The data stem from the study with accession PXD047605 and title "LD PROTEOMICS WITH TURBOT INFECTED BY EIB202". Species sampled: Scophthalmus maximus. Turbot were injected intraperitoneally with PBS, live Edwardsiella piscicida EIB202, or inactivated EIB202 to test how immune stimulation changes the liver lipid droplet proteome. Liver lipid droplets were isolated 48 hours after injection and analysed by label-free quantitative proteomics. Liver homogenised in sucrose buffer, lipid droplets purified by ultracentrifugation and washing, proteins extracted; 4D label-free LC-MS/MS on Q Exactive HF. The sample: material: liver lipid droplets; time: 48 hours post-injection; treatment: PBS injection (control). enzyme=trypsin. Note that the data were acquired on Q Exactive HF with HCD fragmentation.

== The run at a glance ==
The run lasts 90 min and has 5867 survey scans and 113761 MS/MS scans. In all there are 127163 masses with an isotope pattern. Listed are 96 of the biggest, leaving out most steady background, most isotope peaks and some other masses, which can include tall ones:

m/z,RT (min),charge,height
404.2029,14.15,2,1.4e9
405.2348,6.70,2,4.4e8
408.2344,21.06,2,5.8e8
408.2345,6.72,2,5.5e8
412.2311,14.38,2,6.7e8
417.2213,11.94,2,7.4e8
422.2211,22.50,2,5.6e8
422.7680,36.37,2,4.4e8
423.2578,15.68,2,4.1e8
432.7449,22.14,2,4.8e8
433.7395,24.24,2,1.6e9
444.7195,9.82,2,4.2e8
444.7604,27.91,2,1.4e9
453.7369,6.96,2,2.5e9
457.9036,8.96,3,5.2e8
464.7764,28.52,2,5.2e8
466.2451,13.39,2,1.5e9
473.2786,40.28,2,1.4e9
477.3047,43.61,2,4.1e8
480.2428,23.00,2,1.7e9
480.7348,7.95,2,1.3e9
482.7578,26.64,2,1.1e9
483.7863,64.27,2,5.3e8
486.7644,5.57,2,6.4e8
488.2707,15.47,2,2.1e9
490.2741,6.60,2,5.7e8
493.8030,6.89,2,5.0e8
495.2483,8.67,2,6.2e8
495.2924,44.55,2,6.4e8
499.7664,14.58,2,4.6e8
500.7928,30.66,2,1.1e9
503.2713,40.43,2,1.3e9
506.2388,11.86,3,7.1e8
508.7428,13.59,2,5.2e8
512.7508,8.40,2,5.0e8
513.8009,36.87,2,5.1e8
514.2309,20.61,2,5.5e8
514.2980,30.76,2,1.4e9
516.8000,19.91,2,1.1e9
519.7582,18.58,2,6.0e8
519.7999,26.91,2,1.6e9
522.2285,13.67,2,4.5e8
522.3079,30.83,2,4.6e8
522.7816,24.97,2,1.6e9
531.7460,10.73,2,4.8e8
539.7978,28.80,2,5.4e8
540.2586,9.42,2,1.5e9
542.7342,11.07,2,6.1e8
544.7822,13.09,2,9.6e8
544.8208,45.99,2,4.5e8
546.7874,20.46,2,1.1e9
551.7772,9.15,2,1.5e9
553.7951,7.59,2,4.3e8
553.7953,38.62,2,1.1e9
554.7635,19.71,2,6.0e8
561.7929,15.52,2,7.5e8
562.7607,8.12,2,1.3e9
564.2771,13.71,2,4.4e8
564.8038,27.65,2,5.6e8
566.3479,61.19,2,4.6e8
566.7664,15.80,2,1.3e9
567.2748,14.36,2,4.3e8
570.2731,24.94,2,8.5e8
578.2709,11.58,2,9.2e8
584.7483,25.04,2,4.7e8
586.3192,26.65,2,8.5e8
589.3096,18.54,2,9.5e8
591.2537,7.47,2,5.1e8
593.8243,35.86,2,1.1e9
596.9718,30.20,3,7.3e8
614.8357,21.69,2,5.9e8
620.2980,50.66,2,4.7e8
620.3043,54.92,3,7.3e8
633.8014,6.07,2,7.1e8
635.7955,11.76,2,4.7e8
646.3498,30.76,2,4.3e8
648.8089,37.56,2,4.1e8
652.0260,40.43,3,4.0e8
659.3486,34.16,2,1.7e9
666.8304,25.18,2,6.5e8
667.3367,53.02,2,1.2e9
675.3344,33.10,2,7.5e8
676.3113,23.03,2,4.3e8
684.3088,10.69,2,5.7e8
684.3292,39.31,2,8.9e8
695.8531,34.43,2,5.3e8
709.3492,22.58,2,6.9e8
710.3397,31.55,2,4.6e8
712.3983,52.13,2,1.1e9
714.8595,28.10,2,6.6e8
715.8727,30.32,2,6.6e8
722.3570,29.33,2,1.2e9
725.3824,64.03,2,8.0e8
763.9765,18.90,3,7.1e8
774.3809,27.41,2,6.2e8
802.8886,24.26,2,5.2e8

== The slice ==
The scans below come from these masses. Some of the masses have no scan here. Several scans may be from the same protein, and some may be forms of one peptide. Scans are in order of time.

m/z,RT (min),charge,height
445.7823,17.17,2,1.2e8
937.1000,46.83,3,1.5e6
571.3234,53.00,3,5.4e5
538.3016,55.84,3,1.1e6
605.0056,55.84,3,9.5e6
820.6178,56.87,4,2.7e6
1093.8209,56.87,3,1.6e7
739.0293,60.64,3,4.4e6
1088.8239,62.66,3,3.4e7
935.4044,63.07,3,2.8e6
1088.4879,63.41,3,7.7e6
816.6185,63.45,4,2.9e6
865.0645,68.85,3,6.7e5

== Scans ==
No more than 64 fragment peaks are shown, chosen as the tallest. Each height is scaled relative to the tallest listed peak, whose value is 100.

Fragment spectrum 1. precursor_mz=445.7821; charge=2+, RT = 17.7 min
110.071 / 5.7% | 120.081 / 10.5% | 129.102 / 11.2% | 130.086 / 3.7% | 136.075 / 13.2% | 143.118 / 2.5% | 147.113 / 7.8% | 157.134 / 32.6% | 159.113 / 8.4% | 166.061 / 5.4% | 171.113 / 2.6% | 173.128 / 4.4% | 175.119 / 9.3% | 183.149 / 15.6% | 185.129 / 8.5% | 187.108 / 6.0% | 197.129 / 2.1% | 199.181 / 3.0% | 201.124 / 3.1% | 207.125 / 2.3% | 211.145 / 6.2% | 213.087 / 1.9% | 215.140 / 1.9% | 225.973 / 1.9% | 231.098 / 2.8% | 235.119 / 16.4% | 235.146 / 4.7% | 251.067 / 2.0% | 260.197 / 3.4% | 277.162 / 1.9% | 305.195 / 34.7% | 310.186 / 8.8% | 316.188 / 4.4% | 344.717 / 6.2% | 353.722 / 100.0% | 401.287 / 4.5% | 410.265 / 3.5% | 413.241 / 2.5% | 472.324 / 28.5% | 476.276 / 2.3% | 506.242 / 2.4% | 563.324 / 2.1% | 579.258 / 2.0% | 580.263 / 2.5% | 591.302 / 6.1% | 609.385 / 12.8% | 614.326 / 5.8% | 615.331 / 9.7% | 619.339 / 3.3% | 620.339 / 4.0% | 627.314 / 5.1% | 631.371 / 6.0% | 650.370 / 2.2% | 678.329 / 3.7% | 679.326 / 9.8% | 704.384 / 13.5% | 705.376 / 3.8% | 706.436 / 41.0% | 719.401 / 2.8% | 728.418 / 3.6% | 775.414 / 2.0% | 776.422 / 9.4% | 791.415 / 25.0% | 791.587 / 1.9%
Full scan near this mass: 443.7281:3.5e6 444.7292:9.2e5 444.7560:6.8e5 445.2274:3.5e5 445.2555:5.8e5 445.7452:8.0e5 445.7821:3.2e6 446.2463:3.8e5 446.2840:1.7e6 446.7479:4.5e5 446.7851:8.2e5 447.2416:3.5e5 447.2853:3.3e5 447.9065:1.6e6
Possible identities: {"ALPHAIIR": "weak", "ALPHAILR": "weak"}
Peak annotations, taking the likeliest candidate:
m/z 353.722: y6²⁺
m/z 706.436: y6
m/z 305.195: y5²⁺
m/z 157.134: a2
m/z 472.324: y4
m/z 235.119: int(PH)
m/z 183.149: int(LP-CO)
m/z 609.385: y5
m/z 175.119: y1
m/z 185.129: b2
m/z 211.145: int(LP)
m/z 110.071: imm H
m/z 401.287: y3
m/z 410.265: y7²⁺
m/z 207.125: int(PH-CO)

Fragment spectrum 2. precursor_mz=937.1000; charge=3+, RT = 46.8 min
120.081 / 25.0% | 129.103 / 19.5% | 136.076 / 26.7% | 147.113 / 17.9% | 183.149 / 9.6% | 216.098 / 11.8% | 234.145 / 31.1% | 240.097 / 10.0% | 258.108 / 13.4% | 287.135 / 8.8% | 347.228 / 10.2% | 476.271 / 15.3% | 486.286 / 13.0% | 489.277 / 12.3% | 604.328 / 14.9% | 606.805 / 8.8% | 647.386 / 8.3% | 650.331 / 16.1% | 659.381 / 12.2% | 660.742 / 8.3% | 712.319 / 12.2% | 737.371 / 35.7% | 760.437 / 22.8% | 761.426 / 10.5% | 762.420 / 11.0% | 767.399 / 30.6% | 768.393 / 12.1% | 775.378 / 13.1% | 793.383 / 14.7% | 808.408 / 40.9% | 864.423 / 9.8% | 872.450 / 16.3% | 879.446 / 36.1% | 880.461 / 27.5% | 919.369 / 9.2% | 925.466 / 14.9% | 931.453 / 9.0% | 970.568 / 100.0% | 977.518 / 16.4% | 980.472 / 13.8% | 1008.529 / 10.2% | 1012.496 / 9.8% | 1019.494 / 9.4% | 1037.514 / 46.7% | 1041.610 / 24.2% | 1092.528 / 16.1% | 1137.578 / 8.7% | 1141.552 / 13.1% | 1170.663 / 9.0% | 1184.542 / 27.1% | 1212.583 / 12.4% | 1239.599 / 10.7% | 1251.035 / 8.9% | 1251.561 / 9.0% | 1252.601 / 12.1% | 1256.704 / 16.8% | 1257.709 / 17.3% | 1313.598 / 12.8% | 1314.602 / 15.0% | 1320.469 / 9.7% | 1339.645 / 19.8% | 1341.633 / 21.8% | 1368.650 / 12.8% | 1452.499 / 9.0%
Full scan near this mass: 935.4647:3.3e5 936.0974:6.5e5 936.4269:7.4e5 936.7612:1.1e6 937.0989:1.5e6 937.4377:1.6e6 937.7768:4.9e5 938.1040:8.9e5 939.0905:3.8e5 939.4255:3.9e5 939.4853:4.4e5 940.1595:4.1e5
Possible identities: {"EKLC[+57.0215]YVALDFEQEM[+15.9949]GTAASSSSLEK": "very strong"}
Peak annotations:
m/z 1037.514: y11
m/z 808.408: y8
m/z 879.446: y9
m/z 737.371: y7
m/z 1184.542: y12
m/z 136.076: imm Y
m/z 120.081: imm F
m/z 129.103: y1-H2O
m/z 147.113: y1
m/z 977.518: b8
m/z 1092.528: b9
m/z 650.331: y6
m/z 476.271: y4
m/z 1314.602: y13 M+1
m/z 793.383: b6
m/z 980.472: y10
m/z 775.378: b6-H2O
m/z 1368.650: b11
m/z 1313.598: y13
m/z 712.319: y14-H2O²⁺
m/z 1239.599: b10
m/z 864.423: b7
m/z 1019.494: y11-H2O
Probably mixed in: VPTHIVDYSEAEQSDEQLYQEISK/3 at m/z 936.78, with y2 234.145, y3 347.228, y5 604.328, b6 647.386, y8 1008.529, y9 1137.578, b10 1141.552, b11 1212.583, y10 1252.601, y11 1339.645, b12 1341.633

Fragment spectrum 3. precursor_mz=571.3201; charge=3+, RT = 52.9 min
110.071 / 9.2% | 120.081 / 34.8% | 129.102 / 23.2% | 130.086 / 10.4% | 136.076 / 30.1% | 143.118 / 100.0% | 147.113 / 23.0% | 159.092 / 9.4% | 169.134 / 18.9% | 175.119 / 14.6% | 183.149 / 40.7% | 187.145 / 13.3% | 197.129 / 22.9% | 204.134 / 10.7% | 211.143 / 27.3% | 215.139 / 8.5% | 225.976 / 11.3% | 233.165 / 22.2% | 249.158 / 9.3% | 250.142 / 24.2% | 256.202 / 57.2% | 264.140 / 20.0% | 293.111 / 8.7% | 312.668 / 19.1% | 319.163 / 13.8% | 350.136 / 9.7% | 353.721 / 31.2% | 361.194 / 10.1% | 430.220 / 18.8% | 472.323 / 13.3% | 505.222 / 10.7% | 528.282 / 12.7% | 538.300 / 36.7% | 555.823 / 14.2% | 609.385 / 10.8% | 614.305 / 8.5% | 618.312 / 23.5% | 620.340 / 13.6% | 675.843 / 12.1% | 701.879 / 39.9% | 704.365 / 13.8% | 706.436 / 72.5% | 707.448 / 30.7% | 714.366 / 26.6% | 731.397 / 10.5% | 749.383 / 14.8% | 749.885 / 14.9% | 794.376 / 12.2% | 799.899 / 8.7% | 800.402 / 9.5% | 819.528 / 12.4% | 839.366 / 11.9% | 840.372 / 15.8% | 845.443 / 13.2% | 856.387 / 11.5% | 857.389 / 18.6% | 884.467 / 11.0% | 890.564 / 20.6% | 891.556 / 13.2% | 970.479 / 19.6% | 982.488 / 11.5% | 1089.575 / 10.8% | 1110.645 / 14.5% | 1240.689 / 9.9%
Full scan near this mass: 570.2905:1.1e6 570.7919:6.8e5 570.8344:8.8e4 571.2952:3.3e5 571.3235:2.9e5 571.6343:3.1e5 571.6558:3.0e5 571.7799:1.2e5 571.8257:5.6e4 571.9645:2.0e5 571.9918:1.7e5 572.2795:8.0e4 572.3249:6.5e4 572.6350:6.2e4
Possible identities: {"VPIYEGYALPHAIIR": "weak", "VPIYEGYALPHAILR": "weak"}
Peak annotations, taking the likeliest candidate:
m/z 706.436: y6
m/z 701.879: y12²⁺
m/z 538.300: y14³⁺
m/z 353.721: y6²⁺
m/z 136.076: imm Y
m/z 197.129: b2
m/z 890.564: y8
m/z 169.134: a2
m/z 175.119: y1
m/z 1110.645: y10
m/z 555.823: y10²⁺
m/z 620.340: y11²⁺
m/z 472.323: y4
m/z 819.528: y7
m/z 609.385: y5
m/z 350.136: int(YEG)
m/z 110.071: imm H

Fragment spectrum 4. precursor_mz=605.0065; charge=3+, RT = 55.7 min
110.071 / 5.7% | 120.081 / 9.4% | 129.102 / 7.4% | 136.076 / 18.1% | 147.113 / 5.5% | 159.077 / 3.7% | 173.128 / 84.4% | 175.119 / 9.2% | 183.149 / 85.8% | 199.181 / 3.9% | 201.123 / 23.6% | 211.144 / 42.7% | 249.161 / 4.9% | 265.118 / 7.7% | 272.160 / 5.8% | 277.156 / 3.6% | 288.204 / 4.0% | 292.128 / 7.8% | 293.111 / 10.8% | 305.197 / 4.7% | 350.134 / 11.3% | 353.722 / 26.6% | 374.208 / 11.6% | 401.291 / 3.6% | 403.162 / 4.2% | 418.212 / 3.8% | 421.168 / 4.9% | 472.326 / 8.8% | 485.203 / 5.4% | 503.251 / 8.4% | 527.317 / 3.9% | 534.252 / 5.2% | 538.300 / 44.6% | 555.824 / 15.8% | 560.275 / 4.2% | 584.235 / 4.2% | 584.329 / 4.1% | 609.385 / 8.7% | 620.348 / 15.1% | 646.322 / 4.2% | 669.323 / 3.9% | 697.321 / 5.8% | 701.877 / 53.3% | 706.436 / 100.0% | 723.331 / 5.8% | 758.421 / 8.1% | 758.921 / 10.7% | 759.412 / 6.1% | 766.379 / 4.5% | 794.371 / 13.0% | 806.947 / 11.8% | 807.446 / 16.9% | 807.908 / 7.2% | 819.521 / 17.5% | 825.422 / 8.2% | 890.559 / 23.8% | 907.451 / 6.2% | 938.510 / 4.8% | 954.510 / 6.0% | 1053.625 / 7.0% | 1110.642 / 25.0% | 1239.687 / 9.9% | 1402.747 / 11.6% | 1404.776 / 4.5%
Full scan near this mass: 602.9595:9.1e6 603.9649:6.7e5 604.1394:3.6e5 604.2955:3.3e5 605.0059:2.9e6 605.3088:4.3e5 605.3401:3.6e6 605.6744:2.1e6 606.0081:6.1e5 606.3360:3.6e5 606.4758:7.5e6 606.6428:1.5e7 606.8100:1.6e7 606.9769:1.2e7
Possible identities: {"TVPIYEGYALPHAIIR": "weak", "TVPIYEGYALPHAILR": "weak"}
Peak annotations, taking the likeliest candidate:
m/z 706.436: y6
m/z 183.149: int(PI-CO)
m/z 173.128: a2
m/z 701.877: y12²⁺
m/z 538.300: y14³⁺
m/z 211.144: int(PI)
m/z 353.722: y6²⁺
m/z 1110.642: y10
m/z 890.559: y8
m/z 201.123: b2
m/z 136.076: imm Y
m/z 819.521: y7
m/z 807.446: y14²⁺ M+1
m/z 555.824: y10²⁺
m/z 620.348: y11²⁺
m/z 806.947: y14²⁺
m/z 374.208: int(PIY)
m/z 1402.747: y12
m/z 350.134: int(YEG)
m/z 293.111: int(YE)
m/z 758.921: y13²⁺ M+1
m/z 1239.687: y11
m/z 175.119: y1
m/z 472.326: y4
m/z 609.385: y5
m/z 503.251: int(PIYE)
m/z 758.421: y13²⁺
m/z 292.128: int(GYA)
m/z 265.118: int(YE-CO)
m/z 1053.625: y9
m/z 723.331: int(PIYEGY)
m/z 110.071: imm H
m/z 249.161: int(IY-CO)
m/z 305.197: y5²⁺
m/z 560.275: int(PIYEG)
m/z 288.204: y2
m/z 527.317: y9²⁺
m/z 277.156: int(IY)
m/z 401.291: y3

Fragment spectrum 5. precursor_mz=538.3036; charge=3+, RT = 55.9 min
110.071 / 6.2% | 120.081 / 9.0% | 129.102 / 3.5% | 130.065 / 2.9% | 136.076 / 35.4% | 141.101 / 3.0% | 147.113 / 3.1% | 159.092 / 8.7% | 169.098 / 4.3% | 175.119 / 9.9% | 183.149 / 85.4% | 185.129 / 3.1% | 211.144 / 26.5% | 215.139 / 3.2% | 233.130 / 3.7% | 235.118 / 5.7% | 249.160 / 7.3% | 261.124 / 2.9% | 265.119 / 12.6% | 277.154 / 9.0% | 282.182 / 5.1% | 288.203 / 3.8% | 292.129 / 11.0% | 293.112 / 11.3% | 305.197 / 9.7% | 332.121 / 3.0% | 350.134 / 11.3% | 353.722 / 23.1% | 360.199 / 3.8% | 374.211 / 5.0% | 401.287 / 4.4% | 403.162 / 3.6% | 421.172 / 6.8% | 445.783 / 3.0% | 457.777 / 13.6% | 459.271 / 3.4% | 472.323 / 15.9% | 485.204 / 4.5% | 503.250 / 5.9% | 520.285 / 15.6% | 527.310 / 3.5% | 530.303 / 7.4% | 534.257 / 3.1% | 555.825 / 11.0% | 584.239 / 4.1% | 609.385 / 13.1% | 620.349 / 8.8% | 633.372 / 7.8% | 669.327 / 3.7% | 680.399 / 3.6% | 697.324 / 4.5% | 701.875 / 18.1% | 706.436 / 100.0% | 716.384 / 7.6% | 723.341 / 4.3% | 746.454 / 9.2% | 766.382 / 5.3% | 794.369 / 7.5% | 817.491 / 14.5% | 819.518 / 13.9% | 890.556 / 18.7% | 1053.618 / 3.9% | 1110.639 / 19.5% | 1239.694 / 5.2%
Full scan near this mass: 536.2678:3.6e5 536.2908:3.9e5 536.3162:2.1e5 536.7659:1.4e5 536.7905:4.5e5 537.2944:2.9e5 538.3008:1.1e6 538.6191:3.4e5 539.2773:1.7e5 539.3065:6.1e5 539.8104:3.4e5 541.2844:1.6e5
Possible identities: {"PIYEGYALPHAIIR": "weak", "PIYEGYALPHAILR": "weak"}
Peak annotations, taking the likeliest candidate:
m/z 706.436: y6
m/z 183.149: a2
m/z 136.076: imm Y
m/z 211.144: b2
m/z 353.722: y6²⁺
m/z 1110.639: y10
m/z 890.556: y8
m/z 701.875: y12²⁺
m/z 472.323: y4
m/z 819.518: y7
m/z 609.385: y5
m/z 265.119: int(YE-CO)
m/z 293.112: int(YE)
m/z 350.134: int(YEG)
m/z 555.825: y10²⁺
m/z 292.129: int(GYA)
m/z 175.119: y1
m/z 305.197: y5²⁺
m/z 277.154: int(IY)
m/z 620.349: y11²⁺
m/z 794.369: b7
m/z 249.160: int(IY-CO)
m/z 421.172: int(EGYA)
m/z 110.071: imm H
m/z 503.250: b4
m/z 235.118: int(PH)
m/z 766.382: a7
m/z 1239.694: y11
m/z 282.182: int(ALP)
m/z 374.211: b3
m/z 401.287: y3
m/z 723.341: b6
m/z 1053.618: y9
m/z 288.203: y2
m/z 527.310: y9²⁺
m/z 185.129: int(AL)
m/z 445.783: y8²⁺

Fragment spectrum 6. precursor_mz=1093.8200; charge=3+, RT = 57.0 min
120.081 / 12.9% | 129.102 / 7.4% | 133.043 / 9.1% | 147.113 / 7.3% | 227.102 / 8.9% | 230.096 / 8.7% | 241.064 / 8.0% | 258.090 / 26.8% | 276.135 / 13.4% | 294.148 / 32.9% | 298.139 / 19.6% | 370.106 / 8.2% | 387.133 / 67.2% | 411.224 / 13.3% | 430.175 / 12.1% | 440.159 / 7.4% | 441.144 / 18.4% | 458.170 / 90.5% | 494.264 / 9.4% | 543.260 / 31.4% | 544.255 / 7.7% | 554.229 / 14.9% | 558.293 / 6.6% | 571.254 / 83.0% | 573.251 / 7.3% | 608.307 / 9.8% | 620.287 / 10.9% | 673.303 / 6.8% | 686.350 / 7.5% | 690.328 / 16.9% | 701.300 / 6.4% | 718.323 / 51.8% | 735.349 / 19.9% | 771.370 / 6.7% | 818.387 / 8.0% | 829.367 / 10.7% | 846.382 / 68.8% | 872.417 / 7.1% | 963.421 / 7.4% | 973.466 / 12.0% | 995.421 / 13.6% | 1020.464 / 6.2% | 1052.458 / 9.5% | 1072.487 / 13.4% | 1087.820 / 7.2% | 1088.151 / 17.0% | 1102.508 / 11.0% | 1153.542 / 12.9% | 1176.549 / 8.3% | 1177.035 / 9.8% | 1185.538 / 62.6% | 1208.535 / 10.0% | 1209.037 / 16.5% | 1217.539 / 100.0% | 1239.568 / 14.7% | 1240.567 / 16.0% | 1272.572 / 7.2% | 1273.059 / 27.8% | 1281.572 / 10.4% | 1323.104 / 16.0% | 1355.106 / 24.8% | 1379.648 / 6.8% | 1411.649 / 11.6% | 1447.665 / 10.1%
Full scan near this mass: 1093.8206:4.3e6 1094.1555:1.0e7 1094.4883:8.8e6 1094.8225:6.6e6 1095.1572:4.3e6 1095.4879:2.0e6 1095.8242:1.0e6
Possible identities: {"C[+57.0215]PEALFQPSFLGM[+15.9949]ESC[+57.0215]GIHETTYNSIM[+15.9949]K": "very strong"}
Peak annotations:
m/z 1217.539: y21²⁺
m/z 458.170: b4
m/z 571.254: b5
m/z 846.382: b7
m/z 387.133: b3
m/z 1185.538: y21-CH4SO²⁺
m/z 718.323: b6
m/z 294.148: y2
m/z 543.260: a5
m/z 1273.059: y22-NH3²⁺
m/z 258.090: b2
m/z 1355.106: y23²⁺
m/z 298.139: int(PEA)
m/z 1088.151: precursor-NH3³⁺
m/z 690.328: a6
m/z 1209.037: y21-NH3²⁺
m/z 1240.567: y10 M+1
m/z 1323.104: y23-CH4SO²⁺
m/z 1239.568: y10
m/z 995.421: y17²⁺
m/z 1072.487: precursor-CH4SO³⁺
m/z 276.135: y2-H2O
m/z 411.224: int(PEAL)
m/z 120.081: imm F
m/z 430.175: a4
m/z 973.466: y8
m/z 1411.649: y24²⁺
m/z 1102.508: y9
m/z 620.287: y10²⁺
m/z 1281.572: y22²⁺
m/z 1208.535: y21-H2O²⁺
m/z 608.307: y5
m/z 494.264: y4
m/z 133.043: a1
m/z 227.102: int(PE)
m/z 230.096: a2
m/z 818.387: a7
m/z 686.350: int(PEALFQ)
m/z 963.421: y17-CH4SO²⁺
m/z 129.102: y1-H2O
m/z 440.159: b4-H2O
m/z 147.113: y1
m/z 1272.572: y22-H2O²⁺
m/z 1087.820: precursor-H2O³⁺
m/z 872.417: y7
m/z 1379.648: y24-CH4SO²⁺
m/z 771.370: y6
m/z 558.293: int(PEALF)

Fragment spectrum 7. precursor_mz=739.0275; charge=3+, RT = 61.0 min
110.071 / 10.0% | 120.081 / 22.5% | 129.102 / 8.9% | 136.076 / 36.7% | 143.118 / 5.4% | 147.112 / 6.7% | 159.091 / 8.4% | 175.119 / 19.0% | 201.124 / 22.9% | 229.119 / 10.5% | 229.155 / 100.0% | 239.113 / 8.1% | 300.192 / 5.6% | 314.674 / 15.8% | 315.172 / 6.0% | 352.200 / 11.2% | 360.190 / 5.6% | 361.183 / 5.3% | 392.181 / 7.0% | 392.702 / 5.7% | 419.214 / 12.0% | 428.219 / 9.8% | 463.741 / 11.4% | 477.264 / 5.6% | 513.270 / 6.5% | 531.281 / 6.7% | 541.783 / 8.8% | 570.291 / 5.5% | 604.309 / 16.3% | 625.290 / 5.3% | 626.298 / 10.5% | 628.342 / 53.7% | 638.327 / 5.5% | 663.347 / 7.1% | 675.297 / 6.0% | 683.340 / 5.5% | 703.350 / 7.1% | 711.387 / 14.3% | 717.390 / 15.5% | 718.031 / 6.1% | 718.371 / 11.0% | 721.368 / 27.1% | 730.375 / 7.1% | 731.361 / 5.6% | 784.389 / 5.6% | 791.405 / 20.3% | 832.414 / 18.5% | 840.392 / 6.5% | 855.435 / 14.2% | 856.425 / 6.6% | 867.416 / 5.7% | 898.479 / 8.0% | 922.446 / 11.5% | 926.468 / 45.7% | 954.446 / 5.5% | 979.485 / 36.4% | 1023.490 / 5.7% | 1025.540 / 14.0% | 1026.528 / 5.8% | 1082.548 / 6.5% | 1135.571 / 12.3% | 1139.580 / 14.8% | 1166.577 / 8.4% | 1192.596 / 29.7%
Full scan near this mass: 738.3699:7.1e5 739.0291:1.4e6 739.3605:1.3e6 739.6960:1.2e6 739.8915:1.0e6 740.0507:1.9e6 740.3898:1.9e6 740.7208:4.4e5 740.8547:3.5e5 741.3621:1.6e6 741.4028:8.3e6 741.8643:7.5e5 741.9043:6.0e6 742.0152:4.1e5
Possible identities: unidentified

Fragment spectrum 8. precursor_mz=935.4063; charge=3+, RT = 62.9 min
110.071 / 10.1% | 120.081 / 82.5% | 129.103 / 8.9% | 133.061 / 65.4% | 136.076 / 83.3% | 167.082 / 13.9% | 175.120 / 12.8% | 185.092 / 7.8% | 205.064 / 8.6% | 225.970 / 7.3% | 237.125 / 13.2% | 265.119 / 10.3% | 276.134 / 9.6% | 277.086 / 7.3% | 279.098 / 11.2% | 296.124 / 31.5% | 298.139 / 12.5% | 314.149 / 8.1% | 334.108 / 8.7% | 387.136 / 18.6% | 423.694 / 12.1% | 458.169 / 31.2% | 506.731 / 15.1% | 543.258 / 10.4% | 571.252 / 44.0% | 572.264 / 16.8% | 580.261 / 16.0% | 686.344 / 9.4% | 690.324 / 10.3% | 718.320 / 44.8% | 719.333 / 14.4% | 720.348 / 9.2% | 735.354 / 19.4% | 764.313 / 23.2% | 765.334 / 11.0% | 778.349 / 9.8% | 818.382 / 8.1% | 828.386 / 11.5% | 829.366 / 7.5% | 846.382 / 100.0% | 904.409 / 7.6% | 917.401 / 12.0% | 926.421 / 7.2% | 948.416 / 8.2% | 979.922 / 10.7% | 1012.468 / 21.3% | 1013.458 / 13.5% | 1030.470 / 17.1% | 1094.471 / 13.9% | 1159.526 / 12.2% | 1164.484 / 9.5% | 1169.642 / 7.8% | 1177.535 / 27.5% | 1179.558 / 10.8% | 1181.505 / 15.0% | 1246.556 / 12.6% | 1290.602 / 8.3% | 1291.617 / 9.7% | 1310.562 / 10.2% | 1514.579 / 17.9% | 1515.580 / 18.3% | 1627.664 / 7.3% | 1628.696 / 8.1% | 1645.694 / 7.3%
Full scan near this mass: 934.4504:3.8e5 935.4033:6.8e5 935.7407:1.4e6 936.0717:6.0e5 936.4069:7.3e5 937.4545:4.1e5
Relative to scan 6, the neutral mass is about 475.24 Da lighter. The peaks in common include that scan's b3, b4, b5, b6 and b7. Shifted by that mass, divided by the ion's charge: that scan's y5 to 133.061 (y1 here), y6 to 296.124 (y2 here), y10 to 764.313 (y6 here), y21²⁺ to 979.922 (y17²⁺ here).
Possible identities: {"C[+57.0215]PEALFQPSFLGM[+15.9949]ESC[+57.0215]GIHETTYN": "very strong"}
Peak annotations:
m/z 846.382: b7
m/z 136.076: imm Y
m/z 120.081: imm F
m/z 133.061: y1
m/z 718.320: b6
m/z 571.252: b5
m/z 296.124: y2
m/z 458.169: b4
m/z 1177.535: b10
m/z 764.313: y6
m/z 1012.468: b9-H2O
m/z 387.136: b3
m/z 1515.580: y13 M+1
m/z 1514.579: y13
m/z 1030.470: b9
m/z 1181.505: y10
m/z 1094.471: y9
m/z 167.082: int(PS-H2O)
m/z 1013.458: b9-NH3
m/z 237.125: int(TY-CO)
m/z 1246.556: b22-NH3²⁺
m/z 298.139: int(PEA)
m/z 1159.526: b10-H2O
m/z 917.401: y8-NH3
m/z 828.386: b7-H2O
m/z 279.098: y2-NH3
m/z 979.922: y17²⁺
m/z 543.258: a5
m/z 690.324: a6
m/z 265.119: int(TY)
m/z 110.071: imm H
m/z 276.134: int(FQ)
m/z 1164.484: y10-NH3
m/z 334.108: int(GM[+15.9949]E)
m/z 205.064: int(GM[+15.9949])
m/z 1290.602: b11
m/z 818.382: a7
m/z 185.092: int(PS)
m/z 829.366: b7-NH3
m/z 277.086: int(M[+15.9949]E)
m/z 1627.664: y14
m/z 926.421: b8-NH3

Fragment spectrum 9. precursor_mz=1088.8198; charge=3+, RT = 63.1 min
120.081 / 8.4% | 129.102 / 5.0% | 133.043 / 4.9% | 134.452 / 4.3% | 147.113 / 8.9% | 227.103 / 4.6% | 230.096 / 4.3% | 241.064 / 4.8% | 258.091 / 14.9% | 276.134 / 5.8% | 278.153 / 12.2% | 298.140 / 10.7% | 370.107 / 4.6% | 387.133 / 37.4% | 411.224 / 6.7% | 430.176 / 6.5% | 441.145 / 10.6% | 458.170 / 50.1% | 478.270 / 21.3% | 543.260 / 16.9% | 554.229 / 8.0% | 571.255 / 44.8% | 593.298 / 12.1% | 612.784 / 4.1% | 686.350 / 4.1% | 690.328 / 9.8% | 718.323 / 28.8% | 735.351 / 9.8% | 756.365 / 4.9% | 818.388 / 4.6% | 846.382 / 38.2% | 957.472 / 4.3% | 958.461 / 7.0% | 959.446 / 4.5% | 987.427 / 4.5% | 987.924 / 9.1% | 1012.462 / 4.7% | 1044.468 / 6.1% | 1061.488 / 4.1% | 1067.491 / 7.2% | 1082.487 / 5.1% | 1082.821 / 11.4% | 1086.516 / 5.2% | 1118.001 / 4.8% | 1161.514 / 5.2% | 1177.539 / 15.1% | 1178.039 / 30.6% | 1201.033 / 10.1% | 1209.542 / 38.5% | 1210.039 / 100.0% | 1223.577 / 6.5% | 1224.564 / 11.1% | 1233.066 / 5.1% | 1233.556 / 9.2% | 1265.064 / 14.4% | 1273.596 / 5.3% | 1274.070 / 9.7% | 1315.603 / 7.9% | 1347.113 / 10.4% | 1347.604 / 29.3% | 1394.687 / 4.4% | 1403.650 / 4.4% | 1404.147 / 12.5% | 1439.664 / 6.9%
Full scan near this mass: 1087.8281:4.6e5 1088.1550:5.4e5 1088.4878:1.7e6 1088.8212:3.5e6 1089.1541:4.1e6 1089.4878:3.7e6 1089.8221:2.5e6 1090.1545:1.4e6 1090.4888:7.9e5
Relative to scan 6, this peptide measures about 15.00 Da lighter. Recurring here: that scan's b2, b3, b4, b5, b6, b7 and y1. Shifted by that mass, divided by the ion's charge: scan 6's y5 to 593.298, y6 to 756.365, y8 to 958.461, y10 to 1224.564, y10²⁺ to 612.784.
Possible identities: {"C[+57.0215]PEALFQPSFLGM[+15.9949]ESC[+57.0215]GIHETTYN[+0.9840]SIMK": "very strong"}
Peak annotations:
m/z 1210.039: y21²⁺
m/z 458.170: b4
m/z 571.255: b5
m/z 846.382: b7
m/z 387.133: b3
m/z 1178.039: y21-CH4SO²⁺
m/z 1347.604: y23²⁺
m/z 718.323: b6
m/z 478.270: y4
m/z 543.260: a5
m/z 1177.539: b10
m/z 258.091: b2
m/z 1265.064: y22-H2O²⁺
m/z 1404.147: y24²⁺
m/z 278.153: y2
m/z 593.298: y5
m/z 1082.821: precursor-H2O³⁺
m/z 1224.564: y10
m/z 298.140: int(PEA)
m/z 1201.033: y21-H2O²⁺
m/z 690.328: a6
m/z 1274.070: y22²⁺
m/z 987.924: y17²⁺
m/z 147.113: y1
m/z 120.081: imm F
m/z 1315.603: y23-CH4SO²⁺
m/z 1067.491: precursor-CH4SO³⁺
m/z 958.461: y8
m/z 1439.664: y25²⁺
m/z 411.224: int(PEAL)
m/z 430.176: a4
m/z 1044.468: y18²⁺
m/z 276.134: int(FQ)
m/z 1273.596: b11-NH3
m/z 1161.514: y20²⁺
m/z 129.102: y1-H2O
m/z 133.043: a1
m/z 756.365: y6
m/z 1118.001: y19²⁺
m/z 1012.462: b9-H2O
m/z 227.103: int(PE)
m/z 818.388: a7
m/z 1394.687: y12
m/z 230.096: a2
m/z 686.350: int(PEALFQ)
m/z 612.784: y10²⁺

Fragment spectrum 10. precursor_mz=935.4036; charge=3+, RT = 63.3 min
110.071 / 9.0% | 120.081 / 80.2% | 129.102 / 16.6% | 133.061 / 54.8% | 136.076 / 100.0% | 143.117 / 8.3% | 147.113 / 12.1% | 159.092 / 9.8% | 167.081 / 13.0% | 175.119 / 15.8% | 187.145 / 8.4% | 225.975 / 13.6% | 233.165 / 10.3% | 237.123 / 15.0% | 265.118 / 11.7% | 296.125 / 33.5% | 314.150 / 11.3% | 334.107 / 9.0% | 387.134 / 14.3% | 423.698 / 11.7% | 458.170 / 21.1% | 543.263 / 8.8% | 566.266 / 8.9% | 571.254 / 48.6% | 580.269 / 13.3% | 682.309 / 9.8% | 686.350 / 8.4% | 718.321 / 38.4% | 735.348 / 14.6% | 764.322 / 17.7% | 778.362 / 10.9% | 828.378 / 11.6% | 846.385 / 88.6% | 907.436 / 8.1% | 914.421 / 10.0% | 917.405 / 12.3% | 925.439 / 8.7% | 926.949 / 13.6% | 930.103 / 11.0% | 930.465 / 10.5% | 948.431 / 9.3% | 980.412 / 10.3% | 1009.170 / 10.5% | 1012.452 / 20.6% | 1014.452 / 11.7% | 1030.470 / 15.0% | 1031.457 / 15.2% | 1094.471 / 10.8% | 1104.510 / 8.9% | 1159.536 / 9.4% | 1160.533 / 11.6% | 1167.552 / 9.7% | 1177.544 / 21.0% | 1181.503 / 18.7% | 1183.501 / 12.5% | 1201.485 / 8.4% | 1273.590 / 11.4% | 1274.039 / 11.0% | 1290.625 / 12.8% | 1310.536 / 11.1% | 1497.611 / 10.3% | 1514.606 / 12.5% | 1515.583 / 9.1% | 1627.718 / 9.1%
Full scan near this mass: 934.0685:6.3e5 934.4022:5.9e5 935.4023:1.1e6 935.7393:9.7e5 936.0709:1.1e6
Same precursor as scan 8 and at about the same time. Recurring here: that scan's b10, b11, y1, y2, y6, y9, y10 and y13.
Possible identities: {"C[+57.0215]PEALFQPSFLGM[+15.9949]ESC[+57.0215]GIHETTYN": "very strong"}
Peak annotations:
m/z 136.076: imm Y
m/z 846.385: b7
m/z 120.081: imm F
m/z 133.061: y1
m/z 571.254: b5
m/z 718.321: b6
m/z 296.125: y2
m/z 458.170: b4
m/z 1177.544: b10
m/z 1012.452: b9-H2O
m/z 1181.503: y10
m/z 764.322: y6
m/z 1030.470: b9
m/z 237.123: int(TY-CO)
m/z 387.134: b3
m/z 1290.625: b11
m/z 1514.606: y13
m/z 917.405: y8-NH3
m/z 265.118: int(TY)
m/z 828.378: b7-H2O
m/z 1160.533: b10-H2O M+1
m/z 1273.590: b11-NH3
m/z 1310.536: y11
m/z 1274.039: y22²⁺
m/z 1094.471: y9
m/z 1159.536: b10-H2O
m/z 334.107: int(GM[+15.9949]E)
m/z 110.071: imm H
m/z 543.263: a5
m/z 925.439: b8-H2O
m/z 686.350: int(PEALFQ)

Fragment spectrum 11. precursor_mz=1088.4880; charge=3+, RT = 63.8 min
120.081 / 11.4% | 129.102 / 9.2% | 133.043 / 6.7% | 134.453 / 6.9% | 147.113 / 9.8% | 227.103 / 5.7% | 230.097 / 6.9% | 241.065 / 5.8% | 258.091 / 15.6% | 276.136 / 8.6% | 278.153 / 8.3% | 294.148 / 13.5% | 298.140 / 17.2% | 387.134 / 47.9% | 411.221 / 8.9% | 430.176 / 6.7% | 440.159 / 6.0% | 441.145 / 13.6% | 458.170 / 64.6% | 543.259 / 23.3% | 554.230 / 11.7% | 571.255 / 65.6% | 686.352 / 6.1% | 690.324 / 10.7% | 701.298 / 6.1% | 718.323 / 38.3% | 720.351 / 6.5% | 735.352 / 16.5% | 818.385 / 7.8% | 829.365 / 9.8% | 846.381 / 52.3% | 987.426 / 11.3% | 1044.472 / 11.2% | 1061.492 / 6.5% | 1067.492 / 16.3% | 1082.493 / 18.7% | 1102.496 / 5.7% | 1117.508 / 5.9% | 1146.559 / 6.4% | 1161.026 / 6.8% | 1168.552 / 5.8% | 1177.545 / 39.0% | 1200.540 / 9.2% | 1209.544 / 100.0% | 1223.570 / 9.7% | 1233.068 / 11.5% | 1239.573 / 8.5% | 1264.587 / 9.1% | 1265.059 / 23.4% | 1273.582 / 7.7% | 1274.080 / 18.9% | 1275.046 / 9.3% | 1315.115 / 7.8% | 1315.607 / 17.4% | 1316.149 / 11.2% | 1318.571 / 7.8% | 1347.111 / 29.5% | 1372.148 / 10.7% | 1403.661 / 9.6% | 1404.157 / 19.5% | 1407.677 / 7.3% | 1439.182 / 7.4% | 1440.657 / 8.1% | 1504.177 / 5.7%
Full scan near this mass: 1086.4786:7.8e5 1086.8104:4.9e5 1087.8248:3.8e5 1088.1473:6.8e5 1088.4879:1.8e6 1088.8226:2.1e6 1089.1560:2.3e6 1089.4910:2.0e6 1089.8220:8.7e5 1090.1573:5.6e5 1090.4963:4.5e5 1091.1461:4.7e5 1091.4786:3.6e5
Compared with scan 6, this peptide measures about 16.00 Da lighter. The peaks in common include that scan's b4, b5, b6, b7, y1, y2, y9 and y10. Shifted by that mass, divided by the ion's charge: scan 6's y17²⁺ to 987.426, y21²⁺ to 1209.544, y22²⁺ to 1273.582, y23²⁺ to 1347.111, y24²⁺ to 1403.661.
Possible identities: {"C[+57.0215]PEALFQPSFLGMESC[+57.0215]GIHETTYNSIM[+15.9949]K": "strong"}
Peak annotations:
m/z 1209.544: y21²⁺
m/z 571.255: b5
m/z 458.170: b4
m/z 846.381: b7
m/z 387.134: b3
m/z 1177.545: b10
m/z 718.323: b6
m/z 1347.111: y23²⁺
m/z 1265.059: y22-NH3²⁺
m/z 543.259: a5
m/z 1404.157: y24²⁺ M+1
m/z 1274.080: y22²⁺ M+1
m/z 1082.493: precursor-H2O³⁺
m/z 1315.607: y23-CH4SO²⁺ M+1
m/z 298.140: int(PEA)
m/z 258.091: b2
m/z 294.148: y2
m/z 120.081: imm F
m/z 987.426: y17²⁺
m/z 690.324: a6
m/z 147.113: y1
m/z 829.365: b7-NH3
m/z 1403.661: y24²⁺
m/z 129.102: y1-H2O
m/z 1200.540: y21-H2O²⁺
m/z 411.221: int(PEAL)
m/z 276.136: y2-H2O
m/z 1239.573: y10
m/z 818.385: a7
m/z 1315.115: y23-CH4SO²⁺
m/z 1273.582: y22²⁺
m/z 1439.182: y25²⁺
m/z 230.097: a2
m/z 1161.026: y20²⁺
m/z 430.176: a4
m/z 133.043: a1
m/z 686.352: int(PEALFQ)
m/z 440.159: b4-H2O
m/z 1117.508: y19²⁺
m/z 227.103: int(PE)
m/z 1102.496: y9

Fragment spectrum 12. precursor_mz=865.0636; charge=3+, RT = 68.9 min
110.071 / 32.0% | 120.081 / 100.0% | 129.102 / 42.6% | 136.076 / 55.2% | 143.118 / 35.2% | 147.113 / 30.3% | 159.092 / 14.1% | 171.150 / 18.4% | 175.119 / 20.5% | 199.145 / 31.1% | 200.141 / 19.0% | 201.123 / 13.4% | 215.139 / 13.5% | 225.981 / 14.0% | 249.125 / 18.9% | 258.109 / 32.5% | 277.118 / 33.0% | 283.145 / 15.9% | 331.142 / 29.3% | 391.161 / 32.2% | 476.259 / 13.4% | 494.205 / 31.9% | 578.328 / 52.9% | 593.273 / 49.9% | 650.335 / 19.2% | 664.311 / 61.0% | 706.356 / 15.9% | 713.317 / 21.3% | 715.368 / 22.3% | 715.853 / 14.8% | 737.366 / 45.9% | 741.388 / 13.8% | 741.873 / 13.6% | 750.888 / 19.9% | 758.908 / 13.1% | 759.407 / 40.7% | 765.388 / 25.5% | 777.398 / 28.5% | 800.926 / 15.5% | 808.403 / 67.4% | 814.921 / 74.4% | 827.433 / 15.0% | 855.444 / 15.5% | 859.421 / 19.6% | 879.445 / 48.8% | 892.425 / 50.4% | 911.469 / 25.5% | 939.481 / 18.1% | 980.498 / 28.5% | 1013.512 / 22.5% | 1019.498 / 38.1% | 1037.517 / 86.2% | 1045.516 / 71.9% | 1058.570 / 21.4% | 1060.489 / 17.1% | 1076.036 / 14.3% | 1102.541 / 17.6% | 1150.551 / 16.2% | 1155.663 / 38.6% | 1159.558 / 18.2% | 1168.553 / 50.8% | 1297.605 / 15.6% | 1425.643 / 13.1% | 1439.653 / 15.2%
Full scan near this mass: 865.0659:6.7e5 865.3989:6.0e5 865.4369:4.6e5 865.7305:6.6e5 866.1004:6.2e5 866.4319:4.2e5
Against scan 2, this peptide measures about 216.11 Da lighter. Recurring here: scan 2's y1, y6, y7, y8, y9 and y11.
Possible identities: {"[+57.0215]-LC[+57.0215]YVALDFEQEMGTAASSSSLEK": "strong"}
Peak annotations:
m/z 120.081: imm F
m/z 1037.517: y11
m/z 808.403: y8
m/z 664.311: b5
m/z 136.076: imm Y
m/z 1168.553: b9
m/z 892.425: b7
m/z 593.273: b4
m/z 879.445: y9
m/z 737.366: y7
m/z 129.102: y1-H2O
m/z 1019.498: y11-H2O
m/z 143.118: a1
m/z 277.118: int(FE)
m/z 258.109: int(EQ)
m/z 494.205: b3
m/z 147.113: y1
m/z 331.142: b2
m/z 980.498: y10
m/z 777.398: b6
m/z 713.317: y14²⁺
m/z 650.335: y6
m/z 249.125: int(FE-CO)
m/z 1150.551: y12-H2O
m/z 1297.605: y13
m/z 201.123: int(SL)
m/z 1425.643: b11

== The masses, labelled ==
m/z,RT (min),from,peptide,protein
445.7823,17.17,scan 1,ALPHAIIR (I or L uncertain),Actin cytoplasmic 1 (A0A6A4SGW7)
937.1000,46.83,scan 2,EKLC[+57.0215]YVALDFEQEM[+15.9949]GTAASSSSLEK,Actin cytoplasmic 1 (A0A6A4SGW7)
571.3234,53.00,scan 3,VPIYEGYALPHAIIR (I or L uncertain),Actin cytoplasmic 1 (A0A6A4SGW7)
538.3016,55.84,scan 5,PIYEGYALPHAIIR (I or L uncertain),Actin cytoplasmic 1 (A0A6A4SGW7)
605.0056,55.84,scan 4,TVPIYEGYALPHAIIR (I or L uncertain),Actin cytoplasmic 1 (A0A6A4SGW7)
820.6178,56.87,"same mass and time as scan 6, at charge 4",C[+57.0215]PEALFQPSFLGM[+15.9949]ESC[+57.0215]GIHETTYNSIM[+15.9949]K,Actin cytoplasmic 1 (A0A6A4SGW7)
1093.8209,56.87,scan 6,C[+57.0215]PEALFQPSFLGM[+15.9949]ESC[+57.0215]GIHETTYNSIM[+15.9949]K,Actin cytoplasmic 1 (A0A6A4SGW7)
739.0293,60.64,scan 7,unassigned,-
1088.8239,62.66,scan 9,C[+57.0215]PEALFQPSFLGM[+15.9949]ESC[+57.0215]GIHETTYN[+0.9840]SIMK,Actin cytoplasmic 1 (A0A6A4SGW7)
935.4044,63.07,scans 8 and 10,C[+57.0215]PEALFQPSFLGM[+15.9949]ESC[+57.0215]GIHETTYN,Actin cytoplasmic 1 (A0A6A4SGW7)
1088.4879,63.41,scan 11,C[+57.0215]PEALFQPSFLGMESC[+57.0215]GIHETTYNSIM[+15.9949]K,Actin cytoplasmic 1 (A0A6A4SGW7)
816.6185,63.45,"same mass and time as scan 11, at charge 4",C[+57.0215]PEALFQPSFLGMESC[+57.0215]GIHETTYNSIM[+15.9949]K,Actin cytoplasmic 1 (A0A6A4SGW7)
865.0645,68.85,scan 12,[+57.0215]-LC[+57.0215]YVALDFEQEMGTAASSSSLEK,Actin cytoplasmic 1 (A0A6A4SGW7)

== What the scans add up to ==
- Scans 1, 2, 3, 4, 5, 6, 8, 9, 10, 11 and 12: 8 peptides of Actin cytoplasmic 1 (F2P81_014737, A0A6A4SGW7). These scans cover residues 181-196, 233-257 and 276-303 of its 394 residues.